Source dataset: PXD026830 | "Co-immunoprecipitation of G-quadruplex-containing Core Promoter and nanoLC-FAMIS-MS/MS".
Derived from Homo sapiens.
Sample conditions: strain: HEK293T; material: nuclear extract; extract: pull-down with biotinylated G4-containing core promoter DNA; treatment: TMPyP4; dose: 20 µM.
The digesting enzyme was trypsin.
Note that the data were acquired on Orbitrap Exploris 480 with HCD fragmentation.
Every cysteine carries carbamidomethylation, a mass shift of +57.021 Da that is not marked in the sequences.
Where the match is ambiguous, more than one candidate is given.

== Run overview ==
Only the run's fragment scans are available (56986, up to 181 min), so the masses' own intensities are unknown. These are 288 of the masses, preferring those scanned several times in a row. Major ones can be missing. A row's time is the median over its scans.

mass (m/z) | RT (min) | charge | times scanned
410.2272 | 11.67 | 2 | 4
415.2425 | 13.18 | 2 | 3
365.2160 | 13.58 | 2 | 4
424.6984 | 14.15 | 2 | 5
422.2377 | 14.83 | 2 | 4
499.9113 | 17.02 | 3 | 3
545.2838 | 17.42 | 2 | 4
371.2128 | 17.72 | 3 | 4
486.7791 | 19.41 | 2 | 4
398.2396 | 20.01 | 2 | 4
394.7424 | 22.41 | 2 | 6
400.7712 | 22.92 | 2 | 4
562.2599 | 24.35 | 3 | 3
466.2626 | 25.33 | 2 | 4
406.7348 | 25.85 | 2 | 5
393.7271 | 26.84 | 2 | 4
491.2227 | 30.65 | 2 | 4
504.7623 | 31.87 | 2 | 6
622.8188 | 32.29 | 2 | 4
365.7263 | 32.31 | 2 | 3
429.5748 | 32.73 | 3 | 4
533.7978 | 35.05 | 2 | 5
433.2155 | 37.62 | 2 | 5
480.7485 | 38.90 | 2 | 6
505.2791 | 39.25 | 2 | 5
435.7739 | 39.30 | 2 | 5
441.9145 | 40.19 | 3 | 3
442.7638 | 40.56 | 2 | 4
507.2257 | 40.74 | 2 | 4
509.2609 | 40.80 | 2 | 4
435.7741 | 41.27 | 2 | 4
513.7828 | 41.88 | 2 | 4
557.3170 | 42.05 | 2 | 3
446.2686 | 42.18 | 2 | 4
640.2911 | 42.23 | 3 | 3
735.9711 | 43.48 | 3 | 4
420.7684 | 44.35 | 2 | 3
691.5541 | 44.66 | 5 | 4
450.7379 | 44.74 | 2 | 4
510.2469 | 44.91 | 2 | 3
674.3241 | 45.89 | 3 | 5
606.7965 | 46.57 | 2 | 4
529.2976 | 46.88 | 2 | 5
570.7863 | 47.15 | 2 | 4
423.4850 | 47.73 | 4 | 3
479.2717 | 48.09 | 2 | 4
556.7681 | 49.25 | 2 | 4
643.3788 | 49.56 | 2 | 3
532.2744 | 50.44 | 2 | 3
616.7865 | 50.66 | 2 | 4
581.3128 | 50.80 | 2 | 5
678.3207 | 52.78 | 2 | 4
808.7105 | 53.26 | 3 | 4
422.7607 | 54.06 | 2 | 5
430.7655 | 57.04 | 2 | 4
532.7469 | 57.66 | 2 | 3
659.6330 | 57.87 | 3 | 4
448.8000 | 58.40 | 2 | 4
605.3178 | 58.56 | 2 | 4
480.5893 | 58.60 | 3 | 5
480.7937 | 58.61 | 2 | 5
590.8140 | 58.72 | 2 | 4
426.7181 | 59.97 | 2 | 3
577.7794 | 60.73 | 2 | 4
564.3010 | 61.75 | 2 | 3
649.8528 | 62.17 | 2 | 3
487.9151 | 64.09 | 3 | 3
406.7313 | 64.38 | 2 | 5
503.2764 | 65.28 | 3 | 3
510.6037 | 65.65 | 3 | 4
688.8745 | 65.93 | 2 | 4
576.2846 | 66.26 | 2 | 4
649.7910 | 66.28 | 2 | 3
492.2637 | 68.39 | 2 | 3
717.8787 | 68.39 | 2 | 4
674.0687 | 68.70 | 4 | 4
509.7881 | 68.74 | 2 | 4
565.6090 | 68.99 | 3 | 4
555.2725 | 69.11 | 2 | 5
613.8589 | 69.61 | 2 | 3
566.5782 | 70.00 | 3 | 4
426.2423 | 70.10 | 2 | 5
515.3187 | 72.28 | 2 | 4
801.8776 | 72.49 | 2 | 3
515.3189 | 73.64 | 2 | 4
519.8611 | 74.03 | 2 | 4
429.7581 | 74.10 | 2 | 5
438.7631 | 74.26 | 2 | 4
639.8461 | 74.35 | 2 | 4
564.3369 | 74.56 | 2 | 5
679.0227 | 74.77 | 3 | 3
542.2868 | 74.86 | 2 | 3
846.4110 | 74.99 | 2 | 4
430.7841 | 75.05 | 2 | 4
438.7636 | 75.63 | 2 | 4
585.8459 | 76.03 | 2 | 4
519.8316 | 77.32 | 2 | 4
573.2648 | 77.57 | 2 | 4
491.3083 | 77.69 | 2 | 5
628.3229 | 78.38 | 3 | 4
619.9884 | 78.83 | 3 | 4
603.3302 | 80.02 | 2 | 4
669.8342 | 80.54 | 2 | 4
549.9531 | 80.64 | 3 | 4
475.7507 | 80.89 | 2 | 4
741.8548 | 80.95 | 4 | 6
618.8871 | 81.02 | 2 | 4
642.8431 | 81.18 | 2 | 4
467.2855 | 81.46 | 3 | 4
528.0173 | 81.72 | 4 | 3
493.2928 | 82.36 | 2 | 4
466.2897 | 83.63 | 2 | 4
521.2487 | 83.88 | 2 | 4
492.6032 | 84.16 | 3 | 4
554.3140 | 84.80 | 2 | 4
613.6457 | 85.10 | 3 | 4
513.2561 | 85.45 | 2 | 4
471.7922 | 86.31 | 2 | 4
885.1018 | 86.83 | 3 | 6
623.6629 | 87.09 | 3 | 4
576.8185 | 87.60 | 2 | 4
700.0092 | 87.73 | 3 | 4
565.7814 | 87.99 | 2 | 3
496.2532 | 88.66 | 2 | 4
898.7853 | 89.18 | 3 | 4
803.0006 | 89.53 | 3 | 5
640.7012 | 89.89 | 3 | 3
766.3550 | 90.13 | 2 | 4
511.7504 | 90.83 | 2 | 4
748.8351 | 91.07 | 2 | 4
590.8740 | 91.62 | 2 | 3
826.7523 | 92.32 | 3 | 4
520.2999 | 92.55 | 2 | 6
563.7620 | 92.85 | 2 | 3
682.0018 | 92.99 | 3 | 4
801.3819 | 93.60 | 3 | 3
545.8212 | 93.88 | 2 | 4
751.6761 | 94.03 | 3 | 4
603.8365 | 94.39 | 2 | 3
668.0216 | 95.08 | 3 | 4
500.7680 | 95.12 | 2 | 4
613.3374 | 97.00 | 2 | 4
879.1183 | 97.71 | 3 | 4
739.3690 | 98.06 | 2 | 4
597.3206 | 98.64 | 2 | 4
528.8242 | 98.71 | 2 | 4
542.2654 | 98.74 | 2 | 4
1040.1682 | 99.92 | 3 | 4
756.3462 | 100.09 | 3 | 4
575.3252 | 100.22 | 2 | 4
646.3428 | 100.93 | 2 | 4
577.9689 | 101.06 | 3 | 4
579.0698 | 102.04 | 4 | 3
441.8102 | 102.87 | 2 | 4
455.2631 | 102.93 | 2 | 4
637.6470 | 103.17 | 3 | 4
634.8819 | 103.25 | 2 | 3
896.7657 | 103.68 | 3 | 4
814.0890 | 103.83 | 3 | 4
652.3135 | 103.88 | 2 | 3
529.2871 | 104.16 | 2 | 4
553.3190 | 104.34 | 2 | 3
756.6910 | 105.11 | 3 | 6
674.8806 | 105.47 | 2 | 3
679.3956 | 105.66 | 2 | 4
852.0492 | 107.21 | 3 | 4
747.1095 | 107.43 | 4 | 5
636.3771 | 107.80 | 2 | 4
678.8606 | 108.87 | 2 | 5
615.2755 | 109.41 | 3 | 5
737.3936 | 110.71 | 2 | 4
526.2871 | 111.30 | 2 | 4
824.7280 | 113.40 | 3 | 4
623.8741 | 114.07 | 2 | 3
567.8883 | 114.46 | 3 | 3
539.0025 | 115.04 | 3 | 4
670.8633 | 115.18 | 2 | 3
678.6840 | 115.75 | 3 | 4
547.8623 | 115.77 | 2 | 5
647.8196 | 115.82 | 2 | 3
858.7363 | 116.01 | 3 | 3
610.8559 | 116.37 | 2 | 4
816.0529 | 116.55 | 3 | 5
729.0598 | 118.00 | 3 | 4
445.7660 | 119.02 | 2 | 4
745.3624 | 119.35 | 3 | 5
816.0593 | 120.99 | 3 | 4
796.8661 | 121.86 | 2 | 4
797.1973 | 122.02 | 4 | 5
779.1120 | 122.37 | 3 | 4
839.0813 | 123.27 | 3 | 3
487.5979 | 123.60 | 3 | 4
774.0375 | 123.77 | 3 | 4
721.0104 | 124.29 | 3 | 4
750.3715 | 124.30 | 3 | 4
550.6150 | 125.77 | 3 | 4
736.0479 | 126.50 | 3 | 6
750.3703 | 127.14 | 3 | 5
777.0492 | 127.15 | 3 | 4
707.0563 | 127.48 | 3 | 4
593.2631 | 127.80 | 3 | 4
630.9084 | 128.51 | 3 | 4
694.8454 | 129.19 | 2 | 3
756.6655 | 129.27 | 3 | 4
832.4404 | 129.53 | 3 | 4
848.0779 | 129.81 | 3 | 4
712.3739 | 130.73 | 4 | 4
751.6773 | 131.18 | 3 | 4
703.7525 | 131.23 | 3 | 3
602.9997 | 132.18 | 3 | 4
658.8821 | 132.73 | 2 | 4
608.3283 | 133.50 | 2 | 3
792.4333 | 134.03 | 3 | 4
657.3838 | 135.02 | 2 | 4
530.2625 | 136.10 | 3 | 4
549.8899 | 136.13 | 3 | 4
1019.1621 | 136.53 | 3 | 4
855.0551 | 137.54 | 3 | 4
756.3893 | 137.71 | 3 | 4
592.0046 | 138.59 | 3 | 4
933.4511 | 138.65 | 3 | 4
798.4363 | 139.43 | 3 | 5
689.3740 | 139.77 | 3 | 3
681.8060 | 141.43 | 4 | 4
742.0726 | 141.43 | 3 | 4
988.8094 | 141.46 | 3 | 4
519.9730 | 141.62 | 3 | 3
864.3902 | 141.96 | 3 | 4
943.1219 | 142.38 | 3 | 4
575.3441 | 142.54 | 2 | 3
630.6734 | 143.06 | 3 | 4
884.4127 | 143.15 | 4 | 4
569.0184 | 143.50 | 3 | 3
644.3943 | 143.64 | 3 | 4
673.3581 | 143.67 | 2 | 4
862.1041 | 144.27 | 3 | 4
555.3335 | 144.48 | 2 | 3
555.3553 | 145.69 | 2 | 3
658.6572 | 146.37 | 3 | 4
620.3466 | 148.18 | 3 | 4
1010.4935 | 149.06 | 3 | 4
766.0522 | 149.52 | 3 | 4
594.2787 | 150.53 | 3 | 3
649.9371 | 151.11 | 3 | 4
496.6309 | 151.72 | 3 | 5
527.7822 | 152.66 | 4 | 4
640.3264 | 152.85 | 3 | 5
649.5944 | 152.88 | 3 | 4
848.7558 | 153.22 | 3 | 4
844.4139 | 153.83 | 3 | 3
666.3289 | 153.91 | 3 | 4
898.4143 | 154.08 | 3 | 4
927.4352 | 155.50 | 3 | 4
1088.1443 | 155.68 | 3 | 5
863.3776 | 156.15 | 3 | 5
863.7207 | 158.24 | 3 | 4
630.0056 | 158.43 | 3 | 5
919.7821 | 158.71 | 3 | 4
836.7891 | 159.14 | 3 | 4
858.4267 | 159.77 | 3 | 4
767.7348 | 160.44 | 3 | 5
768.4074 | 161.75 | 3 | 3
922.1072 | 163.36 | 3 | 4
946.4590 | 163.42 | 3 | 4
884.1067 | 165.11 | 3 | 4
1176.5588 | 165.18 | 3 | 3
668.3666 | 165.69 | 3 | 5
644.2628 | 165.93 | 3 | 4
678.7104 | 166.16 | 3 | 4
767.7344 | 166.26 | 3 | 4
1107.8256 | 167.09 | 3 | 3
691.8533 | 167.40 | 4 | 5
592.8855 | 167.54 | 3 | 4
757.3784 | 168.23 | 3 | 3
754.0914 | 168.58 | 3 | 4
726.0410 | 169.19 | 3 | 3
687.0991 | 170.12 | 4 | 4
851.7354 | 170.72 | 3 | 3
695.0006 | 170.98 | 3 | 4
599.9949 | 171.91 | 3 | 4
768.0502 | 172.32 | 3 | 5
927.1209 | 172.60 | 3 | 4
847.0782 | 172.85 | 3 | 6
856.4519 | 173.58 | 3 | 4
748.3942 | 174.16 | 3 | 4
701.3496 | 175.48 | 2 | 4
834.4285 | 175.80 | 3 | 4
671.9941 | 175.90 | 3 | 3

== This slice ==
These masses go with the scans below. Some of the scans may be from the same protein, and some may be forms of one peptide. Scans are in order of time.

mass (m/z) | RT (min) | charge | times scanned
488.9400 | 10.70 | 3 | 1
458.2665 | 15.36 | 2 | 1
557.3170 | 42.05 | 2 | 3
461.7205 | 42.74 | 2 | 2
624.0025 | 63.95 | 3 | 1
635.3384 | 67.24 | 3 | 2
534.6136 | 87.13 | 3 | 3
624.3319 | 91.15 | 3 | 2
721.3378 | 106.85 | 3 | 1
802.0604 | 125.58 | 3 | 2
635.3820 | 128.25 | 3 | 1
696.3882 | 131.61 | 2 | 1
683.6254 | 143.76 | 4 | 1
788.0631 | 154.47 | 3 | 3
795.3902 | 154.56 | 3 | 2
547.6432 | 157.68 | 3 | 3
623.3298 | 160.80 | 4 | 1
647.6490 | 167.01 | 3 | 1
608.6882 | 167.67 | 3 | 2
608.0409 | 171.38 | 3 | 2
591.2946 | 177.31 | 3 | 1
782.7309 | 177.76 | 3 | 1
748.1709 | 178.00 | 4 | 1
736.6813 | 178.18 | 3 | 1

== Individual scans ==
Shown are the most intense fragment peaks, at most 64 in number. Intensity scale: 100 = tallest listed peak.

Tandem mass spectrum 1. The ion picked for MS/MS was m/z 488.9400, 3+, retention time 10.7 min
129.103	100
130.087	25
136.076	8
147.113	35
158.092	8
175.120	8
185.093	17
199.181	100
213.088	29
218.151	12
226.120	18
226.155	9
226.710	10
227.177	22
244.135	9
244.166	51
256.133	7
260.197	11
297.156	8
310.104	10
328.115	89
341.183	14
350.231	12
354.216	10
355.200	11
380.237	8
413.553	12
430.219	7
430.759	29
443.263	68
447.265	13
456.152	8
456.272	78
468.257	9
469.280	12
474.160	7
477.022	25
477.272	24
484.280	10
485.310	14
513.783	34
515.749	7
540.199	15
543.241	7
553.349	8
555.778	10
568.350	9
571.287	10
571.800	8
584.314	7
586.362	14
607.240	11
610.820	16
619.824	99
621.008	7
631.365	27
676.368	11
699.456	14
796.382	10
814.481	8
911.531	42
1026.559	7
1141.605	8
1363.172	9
Fragment matches:
y1 +K 147.113
y2 +A 218.151
y4 +PQ 443.263
y6 +KK 699.456
y6^2+ 350.231
y7 +D 814.481
y8 +P 911.531
y8^2+ 456.272
y9 +D 1026.559
y9^2+ 513.783
y10 +D 1141.605
y11^2+ +P 619.824
y11^3+ 413.553
y12^2+ +L 676.368
b2 +IL 227.177
y1-18 129.103
y1-17 130.087
y8-18^2+ 447.265
y11-18^2+ 610.820
a2 199.181
internal PD-28 185.093
internal PD 213.088
internal PQ 226.120
internal KP 226.155
internal PQA 297.156
internal PDD 328.115
internal PDK 341.183
internal KPQ 354.216
internal PDKK 469.280
internal PDDPD 540.199
Putative peptide: ILPDDPDKKPQAK
P(correct): 0.99
Protein: Chromodomain-helicase-DNA-binding protein 1 (CHD1, O14646)

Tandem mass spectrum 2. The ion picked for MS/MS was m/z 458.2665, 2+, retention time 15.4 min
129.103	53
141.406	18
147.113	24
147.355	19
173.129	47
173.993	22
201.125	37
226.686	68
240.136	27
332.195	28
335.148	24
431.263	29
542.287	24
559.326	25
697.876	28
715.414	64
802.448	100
Fragment matches:
y1 +K 147.113
y3 +NA 332.195
y4 +V 431.263
y5 +Q 559.326
y7 +GV 715.414
y8 +S 802.448
b2 +IS 201.125
y1-18 129.103
b3-18 240.136
a2 173.129
Putative peptide: ISGVQVNAK
P(correct): 0.99
Protein: Chromodomain-helicase-DNA-binding protein 1 (CHD1, O14646)

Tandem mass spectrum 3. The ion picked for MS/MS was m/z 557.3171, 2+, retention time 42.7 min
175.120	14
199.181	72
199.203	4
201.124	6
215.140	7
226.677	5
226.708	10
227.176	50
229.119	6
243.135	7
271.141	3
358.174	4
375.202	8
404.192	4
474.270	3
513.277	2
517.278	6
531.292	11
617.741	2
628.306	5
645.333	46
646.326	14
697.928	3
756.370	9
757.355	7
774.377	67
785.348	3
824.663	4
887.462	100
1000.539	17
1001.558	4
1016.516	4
Fragment matches:
y1 +R 175.120
y3 +AE 375.202
y4 +V 474.270
y5 +G 531.292
y6 +N 645.333
y7 +E 774.377
y8 +I 887.462
y9 +L 1000.539
b2 +IL 227.176
y3-17 358.174
y5-18 513.277
y6-17 628.306
y7-18 756.370
y7-17 757.355
a2 199.181
internal IE-28 215.140
internal IE 243.135
internal NGV 271.141
Putative peptide: ILIENGVAER
P(correct): 0.99
Protein: RNA cytidine acetyltransferase (NAT10, Q9H0A0)

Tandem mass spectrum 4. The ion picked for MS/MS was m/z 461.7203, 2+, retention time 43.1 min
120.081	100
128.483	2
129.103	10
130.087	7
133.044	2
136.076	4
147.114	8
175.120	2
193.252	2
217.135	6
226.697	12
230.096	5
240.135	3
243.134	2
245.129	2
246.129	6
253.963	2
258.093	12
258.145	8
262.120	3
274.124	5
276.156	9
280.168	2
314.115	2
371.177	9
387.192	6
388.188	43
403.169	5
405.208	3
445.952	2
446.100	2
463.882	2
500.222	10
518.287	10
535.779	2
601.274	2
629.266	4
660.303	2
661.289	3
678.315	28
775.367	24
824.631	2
Fragment matches:
y1 +K 147.114
y2 +E 276.156
y4 +LE 518.287
y5 +C 678.315
y6 +P 775.367
y6^2+ 388.188
b2 +FP 245.129
y1-18 129.103
y1-17 130.087
y2-18 258.145
y3-18 387.192
y5-18 660.303
y5-17 661.289
a2 217.135
internal PC-28 230.096
internal LE 243.134
internal CL-28 246.129
internal PC 258.093
internal CL 274.124
internal PCL 371.177
internal CLE 403.169
internal PCLE 500.222
internal PCLEE 629.266
imm. F 120.081
imm. C(cam) 133.044
Putative peptide: FPCLEEK
P(correct): 0.98
Protein: RNA cytidine acetyltransferase (NAT10, Q9H0A0)

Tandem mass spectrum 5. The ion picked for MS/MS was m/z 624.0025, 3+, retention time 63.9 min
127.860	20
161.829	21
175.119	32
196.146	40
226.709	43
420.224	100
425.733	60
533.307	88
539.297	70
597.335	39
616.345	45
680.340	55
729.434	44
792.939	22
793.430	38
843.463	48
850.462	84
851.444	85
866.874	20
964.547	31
Fragment matches:
y1 +R 175.119
y4 +GST 420.224
y5 +I 533.307
y6 +M(ox) 680.340
b8 793.430
b9 +G 850.462
b9^2+ 425.733
b11^2+ +IN 539.297
y6-64 616.345
y7-64 729.434
Putative peptide: QIS(-h2o)RPSAAGINLM(ox)IGSTR
P(correct): 0.15
Next best: QISRPS(-h2o)AAGINLM(ox)IGSTR [0.15]
Protein: ATP-dependent RNA helicase A (DHX9, Q08211), if the peptide is right

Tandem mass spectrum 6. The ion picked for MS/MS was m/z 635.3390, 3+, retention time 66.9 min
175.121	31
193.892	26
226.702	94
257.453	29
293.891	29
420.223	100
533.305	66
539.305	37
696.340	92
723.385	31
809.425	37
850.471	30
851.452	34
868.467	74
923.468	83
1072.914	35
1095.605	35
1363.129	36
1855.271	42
Fragment matches:
y1 +R 175.121
y4 +GST 420.223
y5 +I 533.305
y6 +M(diox) 696.340
y7 +L 809.425
y8 +N 923.468
b9 868.467
b11 +IN 1095.605
b7-17 723.385
b9-17 851.452
Putative peptide: QISRPSAAGINLM(diox)IGSTR
P(correct): 0.40
Protein: ATP-dependent RNA helicase A (DHX9, Q08211), if the peptide is right

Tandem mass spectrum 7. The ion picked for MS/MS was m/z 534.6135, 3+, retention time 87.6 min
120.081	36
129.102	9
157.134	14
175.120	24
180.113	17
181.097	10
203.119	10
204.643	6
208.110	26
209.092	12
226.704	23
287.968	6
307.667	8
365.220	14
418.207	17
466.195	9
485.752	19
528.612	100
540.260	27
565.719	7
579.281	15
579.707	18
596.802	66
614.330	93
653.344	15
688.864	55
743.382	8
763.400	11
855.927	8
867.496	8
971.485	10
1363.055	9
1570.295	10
Fragment matches:
y1 +R 175.120
y3 +NE 418.207
y5 +PV 614.330
y5^2+ 307.667
y9^2+ 540.260
y10^2+ +I 596.802
y11^2+ +I 653.344
y12^2+ +A 688.864
b2-18 208.110
b2-17 209.092
b9-17 971.485
precursor-18^3+ 528.612
internal SQLD(na) 466.195
Putative peptide: QPAIISQLDPVNER with a sodium ion in place of a proton (+21.982 Da); the site is not settled
P(correct): 0.90
Protein: ATP-dependent RNA helicase A (DHX9, Q08211)

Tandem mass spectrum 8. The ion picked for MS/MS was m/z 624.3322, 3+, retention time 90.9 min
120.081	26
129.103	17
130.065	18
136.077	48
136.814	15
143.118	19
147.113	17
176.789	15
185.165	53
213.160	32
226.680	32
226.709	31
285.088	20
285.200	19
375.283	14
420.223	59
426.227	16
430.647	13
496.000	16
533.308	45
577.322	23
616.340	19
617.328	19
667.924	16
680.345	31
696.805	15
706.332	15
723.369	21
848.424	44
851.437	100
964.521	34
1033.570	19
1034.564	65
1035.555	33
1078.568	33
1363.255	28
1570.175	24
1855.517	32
Fragment matches:
y4 420.223
y5 +I 533.308
y6 +M(ox) 680.345
b7 723.369
b9 +AG 851.437
b9^2+ 426.227
b10 +I 964.521
b11 +N 1078.568
Putative peptide: (pyro)-QISRPSAAGINLM(ox)IGSTR
P(correct): 0.90
Protein: ATP-dependent RNA helicase A (DHX9, Q08211)

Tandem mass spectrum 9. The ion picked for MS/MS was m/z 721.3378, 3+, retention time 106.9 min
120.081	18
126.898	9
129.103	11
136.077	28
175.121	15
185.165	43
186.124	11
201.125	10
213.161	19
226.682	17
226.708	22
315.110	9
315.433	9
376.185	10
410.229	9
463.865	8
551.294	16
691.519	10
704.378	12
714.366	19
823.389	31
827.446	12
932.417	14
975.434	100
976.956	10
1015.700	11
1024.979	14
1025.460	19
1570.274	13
Fragment matches:
y1 +R 175.121
y4 +YVN 551.294
y5 +Y 714.366
y6 +L 827.446
y13^2+ 823.389
y16^2+ +SGC 975.434
y17^2+ +V 1024.979
b2 +IV 213.161
a2 185.165
imm. Y 136.077
Putative peptide: IVSGCPLPEACELYYVNR plus a sodium ion in place of a proton (+21.982 Da), site not determined
P(correct): 0.40
Protein: RNA cytidine acetyltransferase (NAT10, Q9H0A0), if the peptide is right

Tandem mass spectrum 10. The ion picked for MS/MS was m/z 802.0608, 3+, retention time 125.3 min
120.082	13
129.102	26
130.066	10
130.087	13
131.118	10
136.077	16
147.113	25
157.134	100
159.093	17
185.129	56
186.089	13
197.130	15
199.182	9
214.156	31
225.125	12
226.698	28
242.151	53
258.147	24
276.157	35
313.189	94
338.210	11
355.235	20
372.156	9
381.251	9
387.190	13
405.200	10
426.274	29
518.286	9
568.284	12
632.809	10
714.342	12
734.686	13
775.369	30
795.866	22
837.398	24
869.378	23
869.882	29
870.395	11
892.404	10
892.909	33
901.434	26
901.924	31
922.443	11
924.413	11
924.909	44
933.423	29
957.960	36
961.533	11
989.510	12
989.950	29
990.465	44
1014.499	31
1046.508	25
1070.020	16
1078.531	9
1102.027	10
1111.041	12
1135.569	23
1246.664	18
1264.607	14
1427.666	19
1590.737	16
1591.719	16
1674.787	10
Compared with scan 4, this peptide measures about 1481.73 Da heavier. Recurring here: that scan's y1, y2, y4 and y6.
Fragment matches:
y1 +K 147.113
y2 +E 276.157
y3 +E 405.200
y4 +L 518.286
y6 +PC 775.369
y7 +F 922.443
y8 +R 1078.531
y9 +G 1135.569
y9^2+ 568.284
y10 +E 1264.607
y10^2+ 632.809
y11 +Y 1427.666
y11^2+ 714.342
y12 +Y 1590.737
y12^2+ 795.866
y13^2+ +M(ox) 869.378
y14^2+ +Q 933.423
y15^2+ +L 989.950
y16^2+ +L 1046.508
b2 +AL 185.129
b3 +Q 313.189
b4 +L 426.274
y1-18 129.102
y1-17 130.087
y2-18 258.147
y2-17^2+ 130.066
y3-18 387.190
y14-18^2+ 924.413
y14-17^2+ 924.909
y15-64^2+ 957.960
y16-64^2+ 1014.499
y17-17^2+ 1102.027
a2 157.134
internal LQ-28 214.156
internal LQ 242.151
internal LQL 355.235
imm. F 120.082
imm. Y 136.077
y13^2+ 13C 869.882
Putative peptide: ALQLLQM(ox)YYEGRFPCLEEK
P(correct): 0.99
Protein: RNA cytidine acetyltransferase (NAT10, Q9H0A0)

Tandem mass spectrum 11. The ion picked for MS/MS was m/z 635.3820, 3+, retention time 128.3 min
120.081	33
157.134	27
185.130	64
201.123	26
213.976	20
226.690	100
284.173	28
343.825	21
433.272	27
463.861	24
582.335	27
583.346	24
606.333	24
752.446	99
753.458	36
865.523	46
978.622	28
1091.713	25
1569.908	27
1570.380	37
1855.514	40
Fragment matches:
y2 +HK 284.173
y5 +GLQ 582.335
y7 +GI 752.446
y8 +L 865.523
y8^2+ 433.272
y9 +L 978.622
y10 +L 1091.713
b2 +LA 185.130
a2 157.134
internal LS 201.123
Putative peptide: LALSAAQSALLLGIGLQHK
P(correct): 0.90
Protein: RNA cytidine acetyltransferase (NAT10, Q9H0A0)

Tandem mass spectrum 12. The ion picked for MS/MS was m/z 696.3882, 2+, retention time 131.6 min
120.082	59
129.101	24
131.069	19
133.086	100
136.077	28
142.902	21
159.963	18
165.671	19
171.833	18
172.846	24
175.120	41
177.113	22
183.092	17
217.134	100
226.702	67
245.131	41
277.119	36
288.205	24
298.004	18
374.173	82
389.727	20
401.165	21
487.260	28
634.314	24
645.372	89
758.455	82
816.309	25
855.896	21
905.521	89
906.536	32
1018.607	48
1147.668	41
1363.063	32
Fragment matches:
y1 +R 175.120
y2 +I 288.205
y6 645.372
y7 +I 758.455
y8 +F 905.521
y9 +L 1018.607
y10 +E 1147.668
b2 +PF 245.131
b3 +E 374.173
b4 +L 487.260
b5 +F 634.314
a2 217.134
internal FE 277.119
imm. F 120.082
Putative peptide: PFELFIAATNIR
P(correct): 0.99
Protein: RNA cytidine acetyltransferase (NAT10, Q9H0A0)

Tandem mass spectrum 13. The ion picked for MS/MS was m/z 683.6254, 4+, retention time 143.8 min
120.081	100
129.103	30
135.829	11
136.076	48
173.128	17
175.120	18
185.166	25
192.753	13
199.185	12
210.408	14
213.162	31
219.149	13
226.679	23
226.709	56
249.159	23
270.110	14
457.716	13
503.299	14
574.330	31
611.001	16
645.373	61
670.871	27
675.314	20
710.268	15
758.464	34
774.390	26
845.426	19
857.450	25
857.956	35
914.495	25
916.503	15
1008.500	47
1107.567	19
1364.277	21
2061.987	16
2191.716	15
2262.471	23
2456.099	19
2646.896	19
Relative to scan 12, the neutral mass is about 1339.71 Da heavier. Recurring here: that scan's y1, y6 and y7.
Fragment matches:
y1 +R 175.120
y4 +TNI 503.299
y5 +A 574.330
y6 +A 645.373
y7 +I 758.464
b12^2+ 670.871
b15^2+ +PFE 857.450
imm. F 120.081
b15^2+ 13C 857.956
Putative peptide: IKNGTLNIKQDDPFELFIAATNIR
P(correct): 0.90
Protein: RNA cytidine acetyltransferase (NAT10, Q9H0A0)

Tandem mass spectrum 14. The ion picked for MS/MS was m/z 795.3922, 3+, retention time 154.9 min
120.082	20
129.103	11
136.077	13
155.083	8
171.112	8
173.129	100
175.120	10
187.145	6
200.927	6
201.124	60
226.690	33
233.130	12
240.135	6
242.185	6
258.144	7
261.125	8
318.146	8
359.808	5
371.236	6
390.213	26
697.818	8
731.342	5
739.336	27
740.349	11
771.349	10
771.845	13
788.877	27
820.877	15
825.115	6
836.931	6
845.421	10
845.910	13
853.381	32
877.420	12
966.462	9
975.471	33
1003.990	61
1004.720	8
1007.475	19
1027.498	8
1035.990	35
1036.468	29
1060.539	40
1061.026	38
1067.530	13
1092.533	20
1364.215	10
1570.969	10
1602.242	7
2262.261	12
Fragment matches: no ion series assigned
Putative peptide: not identified

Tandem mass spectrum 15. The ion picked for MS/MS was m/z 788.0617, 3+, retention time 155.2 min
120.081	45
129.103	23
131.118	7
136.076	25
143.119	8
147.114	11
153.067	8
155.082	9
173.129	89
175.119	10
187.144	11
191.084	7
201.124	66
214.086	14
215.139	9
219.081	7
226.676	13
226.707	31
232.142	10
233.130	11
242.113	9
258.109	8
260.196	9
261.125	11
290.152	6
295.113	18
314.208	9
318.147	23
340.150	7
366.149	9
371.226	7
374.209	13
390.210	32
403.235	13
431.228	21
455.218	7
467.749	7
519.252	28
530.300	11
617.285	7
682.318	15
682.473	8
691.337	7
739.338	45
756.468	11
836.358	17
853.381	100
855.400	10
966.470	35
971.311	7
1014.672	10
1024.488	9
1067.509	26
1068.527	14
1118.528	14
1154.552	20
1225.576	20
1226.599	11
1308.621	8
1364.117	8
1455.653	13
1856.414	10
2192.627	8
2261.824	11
Fragment matches:
y1 +R 175.119
y2 +G 232.142
y4 +GT 390.210
y5 +E 519.252
y6 +Y 682.318
y7 +G 739.338
y8 +N 853.381
y9 +I 966.470
y10 +T 1067.509
y11 +S 1154.552
y12 +A 1225.576
b2 +SL 201.124
b3 +L 314.208
b4 +G 371.226
y8-17 836.358
y13-64 1308.621
a2 173.129
internal GP 155.082
internal TI-28 187.144
internal M(ox)A-28 191.084
internal TI 215.139
internal M(ox)A 219.081
internal PY-28 233.130
internal PY 261.125
internal FM(ox) 295.113
internal GPY 318.147
internal FM(ox)A 366.149
internal PYL 374.209
internal LGPY 431.228
imm. F 120.081
imm. Y 136.076
Putative peptide: SLLGPYLVFM(ox)ASTINGYEGTGR
P(correct): 0.99
Protein: RNA cytidine acetyltransferase (NAT10, Q9H0A0)

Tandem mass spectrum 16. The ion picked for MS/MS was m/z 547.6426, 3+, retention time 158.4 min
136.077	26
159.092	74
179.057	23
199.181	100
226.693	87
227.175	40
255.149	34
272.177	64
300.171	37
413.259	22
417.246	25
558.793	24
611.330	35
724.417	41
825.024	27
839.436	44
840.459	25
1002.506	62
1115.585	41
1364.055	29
Fragment matches:
y3 +LER 417.246
y5 +GH 611.330
y6 +L 724.417
y7 +D 839.436
y8 +Y 1002.506
y9 +L 1115.585
b2 +LL 227.175
b3 +W 413.259
a2 199.181
internal LW-28 272.177
internal LW 300.171
imm. Y 136.077
imm. W 159.092
Putative peptide: LLWLLYDLGHLER
P(correct): 0.99
Protein: Menin (MEN1, O00255)

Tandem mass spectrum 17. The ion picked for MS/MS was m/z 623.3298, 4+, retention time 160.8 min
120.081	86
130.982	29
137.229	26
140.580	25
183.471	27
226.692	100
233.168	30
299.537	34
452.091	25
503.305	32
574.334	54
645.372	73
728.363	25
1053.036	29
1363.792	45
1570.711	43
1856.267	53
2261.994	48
Fragment matches:
y5 574.334
y6 +A 645.372
y18^2+ 1053.036
imm. F 120.081
Putative peptide: NGTLNIKQDDPFELFIAATNIR
P(correct): 0.60
Protein: RNA cytidine acetyltransferase (NAT10, Q9H0A0), if the peptide is right

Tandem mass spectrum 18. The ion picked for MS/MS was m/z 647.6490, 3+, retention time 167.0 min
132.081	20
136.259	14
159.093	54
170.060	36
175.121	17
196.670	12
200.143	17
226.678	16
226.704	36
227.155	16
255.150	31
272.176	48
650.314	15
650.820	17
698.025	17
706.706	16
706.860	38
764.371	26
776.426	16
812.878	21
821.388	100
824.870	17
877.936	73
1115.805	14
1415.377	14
Fragment matches:
y1 +R 175.121
y6 776.426
y10^2+ 650.314
y11^2+ +L 706.860
y12^2+ +D 764.371
y13^2+ +N 821.388
y14^2+ +L 877.936
y13-17^2+ 812.878
a2 272.176
imm. W 159.093
y10^2+ 13C 650.820
Putative peptide: WLNDLLCLDCLNITR, carrying a sodium ion in place of a proton (+21.982 Da) at an undetermined site
P(correct): 0.40
Protein: RNA cytidine acetyltransferase (NAT10, Q9H0A0), if the peptide is right

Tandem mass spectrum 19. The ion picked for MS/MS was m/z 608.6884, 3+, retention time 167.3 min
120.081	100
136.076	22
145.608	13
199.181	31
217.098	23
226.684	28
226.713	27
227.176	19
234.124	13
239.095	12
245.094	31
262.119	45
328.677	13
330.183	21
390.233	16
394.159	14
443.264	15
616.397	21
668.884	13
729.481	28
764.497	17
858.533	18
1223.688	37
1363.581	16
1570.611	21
Fragment matches:
y3 +KDK 390.233
y5 +LL 616.397
y6 +I 729.481
y7 +E 858.533
y10 +TTY 1223.688
y11^2+ +L 668.884
b2 +FN 262.119
b2-17 245.094
a2 234.124
internal IL-28 199.181
internal IL 227.176
internal TYE 394.159
imm. F 120.081
imm. Y 136.076
Putative peptide: FNILLTTYEILLKDK
P(correct): 0.99
Protein: Chromodomain-helicase-DNA-binding protein 1 (CHD1, O14646)

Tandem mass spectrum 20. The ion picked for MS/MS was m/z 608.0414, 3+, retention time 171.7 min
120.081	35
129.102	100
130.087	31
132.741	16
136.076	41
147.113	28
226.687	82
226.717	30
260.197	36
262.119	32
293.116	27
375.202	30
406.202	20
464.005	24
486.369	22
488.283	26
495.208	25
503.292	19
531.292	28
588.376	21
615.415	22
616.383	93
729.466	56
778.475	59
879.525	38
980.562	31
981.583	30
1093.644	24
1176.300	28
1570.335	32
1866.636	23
Fragment matches:
y1 +K 147.113
y2 +L 260.197
y4 +IL 486.369
y5 +E 615.415
y6 +Y 778.475
y7 +T 879.525
y8 +T 980.562
y9 +L 1093.644
b4 503.292
b5 +I 616.383
b6 +L 729.466
y1-18 129.102
y1-17 130.087
internal FN 262.119
internal YE 293.116
internal FNI 375.202
internal TTYE 495.208
imm. F 120.081
imm. Y 136.076
Putative peptide: LKFNILLTTYEILLK
P(correct): 0.99
Protein: Chromodomain-helicase-DNA-binding protein 1 (CHD1, O14646)

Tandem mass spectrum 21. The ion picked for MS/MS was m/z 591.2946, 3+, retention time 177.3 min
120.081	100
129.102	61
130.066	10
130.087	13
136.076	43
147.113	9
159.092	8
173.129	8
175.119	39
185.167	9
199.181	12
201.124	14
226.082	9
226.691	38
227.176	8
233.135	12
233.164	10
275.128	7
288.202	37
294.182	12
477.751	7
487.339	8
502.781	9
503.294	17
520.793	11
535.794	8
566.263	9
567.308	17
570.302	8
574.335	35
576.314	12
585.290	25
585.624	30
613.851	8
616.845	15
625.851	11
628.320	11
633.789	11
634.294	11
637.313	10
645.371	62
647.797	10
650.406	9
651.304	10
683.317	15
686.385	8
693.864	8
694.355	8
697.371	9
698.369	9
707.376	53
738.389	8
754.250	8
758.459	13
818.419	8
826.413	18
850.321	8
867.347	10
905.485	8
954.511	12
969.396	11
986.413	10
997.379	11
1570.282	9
Compared with scan 12, this peptide measures about 380.10 Da heavier. Shared peaks include scan 12's y1, y2, y6 and y7. Shifted by that mass: that scan's b4 to 867.347 (b7 here).
Fragment matches:
y1 +R 175.119
y2 +I 288.202
y4 +TN 503.294
y5 +A 574.335
y6 +A 645.371
y7 +I 758.459
y12^2+ 707.376
b7 867.347
y10-18^2+ 576.314
y12-18^2+ 698.369
b2-18 226.082
b7-17 850.321
b8-17 997.379
precursor-18^3+ 585.290
precursor-17^3+ 585.624
imm. F 120.081
Putative peptide: QDDPFELFIAATNIR + a sodium ion in place of a proton (+21.982 Da) (site open)
P(correct): 0.90
Protein: RNA cytidine acetyltransferase (NAT10, Q9H0A0)

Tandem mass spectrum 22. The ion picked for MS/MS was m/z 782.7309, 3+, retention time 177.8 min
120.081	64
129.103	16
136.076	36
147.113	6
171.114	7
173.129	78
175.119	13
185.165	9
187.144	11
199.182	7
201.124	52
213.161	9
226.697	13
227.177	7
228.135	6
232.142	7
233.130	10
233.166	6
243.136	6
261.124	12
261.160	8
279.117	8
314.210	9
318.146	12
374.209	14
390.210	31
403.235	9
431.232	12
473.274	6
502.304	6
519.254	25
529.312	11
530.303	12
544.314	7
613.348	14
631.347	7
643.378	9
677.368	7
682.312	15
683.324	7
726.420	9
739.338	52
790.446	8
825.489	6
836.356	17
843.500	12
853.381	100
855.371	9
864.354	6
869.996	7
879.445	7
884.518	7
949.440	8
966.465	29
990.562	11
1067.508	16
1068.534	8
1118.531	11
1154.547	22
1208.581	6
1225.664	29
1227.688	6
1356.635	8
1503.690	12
Relative to scan 15, the neutral mass is about 15.99 Da lighter. Shared peaks include that scan's y4, y5, y6, y7, y8, y9, y10 and y11.
Fragment matches:
y1 +R 175.119
y2 +G 232.142
y4 +GT 390.210
y5 +E 519.254
y6 +Y 682.312
y7 +G 739.338
y8 +N 853.381
y9 +I 966.465
y10 +T 1067.508
y11 +S 1154.547
y13 +MA 1356.635
y14 +F 1503.690
b2 +SL 201.124
b3 +L 314.210
b6 +GPY 631.347
b8 +LV 843.500
b9 +F 990.562
y8-17 836.356
y9-17 949.440
b7-18 726.420
b8-18 825.489
a2 173.129
internal LG 171.114
internal LV-28 185.165
internal LL-28 199.182
internal LV 213.161
internal LL 227.177
internal IN 228.135
internal PY-28 233.130
internal PY 261.124
internal FM 279.117
internal GPY 318.146
internal PYL 374.209
internal LGPY 431.232
internal PYLV 473.274
imm. F 120.081
imm. Y 136.076
Putative peptide: SLLGPYLVFMASTINGYEGTGR
P(correct): 0.99
Protein: RNA cytidine acetyltransferase (NAT10, Q9H0A0)

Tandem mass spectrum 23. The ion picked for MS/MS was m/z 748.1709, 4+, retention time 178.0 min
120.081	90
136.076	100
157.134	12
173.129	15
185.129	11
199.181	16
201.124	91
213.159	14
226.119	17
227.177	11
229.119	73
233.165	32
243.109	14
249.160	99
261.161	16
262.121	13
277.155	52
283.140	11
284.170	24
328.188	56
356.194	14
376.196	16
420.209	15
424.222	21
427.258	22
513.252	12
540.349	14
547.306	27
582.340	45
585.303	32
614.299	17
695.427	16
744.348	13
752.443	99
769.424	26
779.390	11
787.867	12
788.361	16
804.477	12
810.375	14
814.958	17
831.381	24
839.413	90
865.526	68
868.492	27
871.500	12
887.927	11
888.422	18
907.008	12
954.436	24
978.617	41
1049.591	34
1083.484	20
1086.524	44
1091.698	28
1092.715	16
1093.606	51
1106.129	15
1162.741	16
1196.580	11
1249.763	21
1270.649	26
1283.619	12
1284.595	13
Against scan 11, the neutral mass is about 1085.53 Da heavier. Shared peaks include scan 11's y2, y5, y7, y8, y9 and y10. Shifted by that mass: that scan's b2 to 1270.649 (b11 here).
Fragment matches:
y2 +HK 284.170
y5 +GLQ 582.340
y6 +I 695.427
y7 +G 752.443
y8 +L 865.526
y9 +L 978.617
y10 +L 1091.698
y11 +A 1162.741
y12 +S 1249.763
y21^2+ 1049.591
y22^2+ +L 1106.129
b2 +IY 277.155
b3 +F 424.222
b9 1086.524
b11 +LA 1270.649
a2 249.160
internal LA-28 157.134
internal LS-28 173.129
internal LA 185.129
internal LL-28 199.181
internal LS 201.124
internal LL 227.177
internal FL-28 233.165
internal NQ 243.109
internal FL 261.161
internal LNQ 356.194
imm. F 120.081
imm. Y 136.076
Putative peptide: IYFLNQLGDLALSAAQSALLLGIGLQHK + a sodium ion in place of a proton (+21.982 Da) (site open)
P(correct): 0.90
Protein: RNA cytidine acetyltransferase (NAT10, Q9H0A0)

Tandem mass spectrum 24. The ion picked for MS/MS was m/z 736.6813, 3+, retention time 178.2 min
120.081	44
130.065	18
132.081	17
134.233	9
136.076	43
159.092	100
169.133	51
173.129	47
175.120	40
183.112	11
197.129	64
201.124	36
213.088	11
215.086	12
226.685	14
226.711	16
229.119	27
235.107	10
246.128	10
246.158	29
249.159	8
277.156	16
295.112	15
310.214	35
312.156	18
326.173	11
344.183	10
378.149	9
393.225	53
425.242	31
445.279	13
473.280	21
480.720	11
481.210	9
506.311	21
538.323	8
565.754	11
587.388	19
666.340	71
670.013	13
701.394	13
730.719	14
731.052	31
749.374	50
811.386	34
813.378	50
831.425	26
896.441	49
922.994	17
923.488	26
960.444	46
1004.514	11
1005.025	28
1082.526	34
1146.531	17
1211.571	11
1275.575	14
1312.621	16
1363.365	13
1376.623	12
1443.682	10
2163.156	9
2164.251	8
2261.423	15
Fragment matches:
y1 +R 175.120
y2 +A 246.158
y3 +F 393.225
y4 +I 506.311
y5 +C 666.340
y6 +M(ox) 813.378
y7 +F 960.444
y7^2+ 480.720
y8 +W 1146.531
y9 +E 1275.575
y10 +T 1376.623
b2 +ID 229.119
b3 +P 326.173
b4 +V 425.242
b5 +L 538.323
b6 +Y 701.394
y6-64 749.374
y8-64 1082.526
y9-64 1211.571
y10-64 1312.621
a2 201.124
internal PV-28 169.133
internal PV 197.129
internal DP 213.088
internal LY-28 249.159
internal LY 277.156
internal YM 295.112
internal PVL 310.214
internal DPV 312.156
internal PVLY 473.280
imm. F 120.081
imm. Y 136.076
imm. W 159.092
Putative peptide: IDPVLYMTEWFM(ox)CIFAR
P(correct): 0.99
Protein: TBC1 domain family member 10B (TBC1D10B, Q4KMP7)

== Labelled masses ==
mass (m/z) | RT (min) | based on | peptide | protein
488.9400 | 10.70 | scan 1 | ILPDDPDKKPQAK | CHD1
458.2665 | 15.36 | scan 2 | ISGVQVNAK | CHD1
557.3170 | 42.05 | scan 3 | ILIENGVAER | NAT10
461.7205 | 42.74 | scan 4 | FPCLEEK | NAT10
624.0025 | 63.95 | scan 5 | QIS(-h2o)RPSAAGINLM(ox)IGSTR (only a guess) | DHX9, if the peptide is right
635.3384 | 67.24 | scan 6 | QISRPSAAGINLM(diox)IGSTR (only a guess) | DHX9, if the peptide is right
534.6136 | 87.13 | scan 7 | QPAIISQLDPVNER with a sodium ion in place of a proton (+21.982 Da); the site is not settled | DHX9
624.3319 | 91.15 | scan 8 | (pyro)-QISRPSAAGINLM(ox)IGSTR | DHX9
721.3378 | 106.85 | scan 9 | IVSGCPLPEACELYYVNR + a sodium ion in place of a proton (+21.982 Da) (site open) (only a guess) | NAT10, if the peptide is right
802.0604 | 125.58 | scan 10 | ALQLLQM(ox)YYEGRFPCLEEK | NAT10
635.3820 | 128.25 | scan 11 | LALSAAQSALLLGIGLQHK | NAT10
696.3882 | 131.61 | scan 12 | PFELFIAATNIR | NAT10
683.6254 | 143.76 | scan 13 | IKNGTLNIKQDDPFELFIAATNIR | NAT10
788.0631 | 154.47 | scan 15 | SLLGPYLVFM(ox)ASTINGYEGTGR | NAT10
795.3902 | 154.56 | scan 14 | not assigned | -
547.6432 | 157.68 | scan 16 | LLWLLYDLGHLER | MEN1
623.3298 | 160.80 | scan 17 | NGTLNIKQDDPFELFIAATNIR (uncertain) | NAT10, if the peptide is right
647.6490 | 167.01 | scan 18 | WLNDLLCLDCLNITR, carrying a sodium ion in place of a proton (+21.982 Da) at an undetermined site (only a guess) | NAT10, if the peptide is right
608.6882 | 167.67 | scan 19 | FNILLTTYEILLKDK | CHD1
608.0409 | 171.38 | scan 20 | LKFNILLTTYEILLK | CHD1
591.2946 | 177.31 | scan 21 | QDDPFELFIAATNIR with a sodium ion in place of a proton (+21.982 Da); the site is not settled | NAT10
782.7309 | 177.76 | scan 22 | SLLGPYLVFMASTINGYEGTGR | NAT10
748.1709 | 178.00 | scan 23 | IYFLNQLGDLALSAAQSALLLGIGLQHK plus a sodium ion in place of a proton (+21.982 Da), site not determined | NAT10
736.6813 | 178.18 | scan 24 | IDPVLYMTEWFM(ox)CIFAR | TBC1D10B

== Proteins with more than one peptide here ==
- Scans 1, 2, 19 and 20: 4 peptides of Chromodomain-helicase-DNA-binding protein 1 (CHD1, O14646). These scans cover residues 584-600, 1204-1212 and 1288-1300 of its 1710 residues.
- Scans 3, 4, 10, 11, 12, 13, 15, 21, 22 and 23: 9 peptides of RNA cytidine acetyltransferase (NAT10, Q9H0A0). These scans cover residues 12-21, 80-103, 400-421, 644-662 and 848-875 of its 1025 residues. Scans 9, 17 and 18 may belong here too.
- Scans 7 and 8: 2 peptides of ATP-dependent RNA helicase A (DHX9, Q08211). These scans cover residues 1117-1130 and 1137-1154 of its 1270 residues. Scans 5 and 6 may belong here too.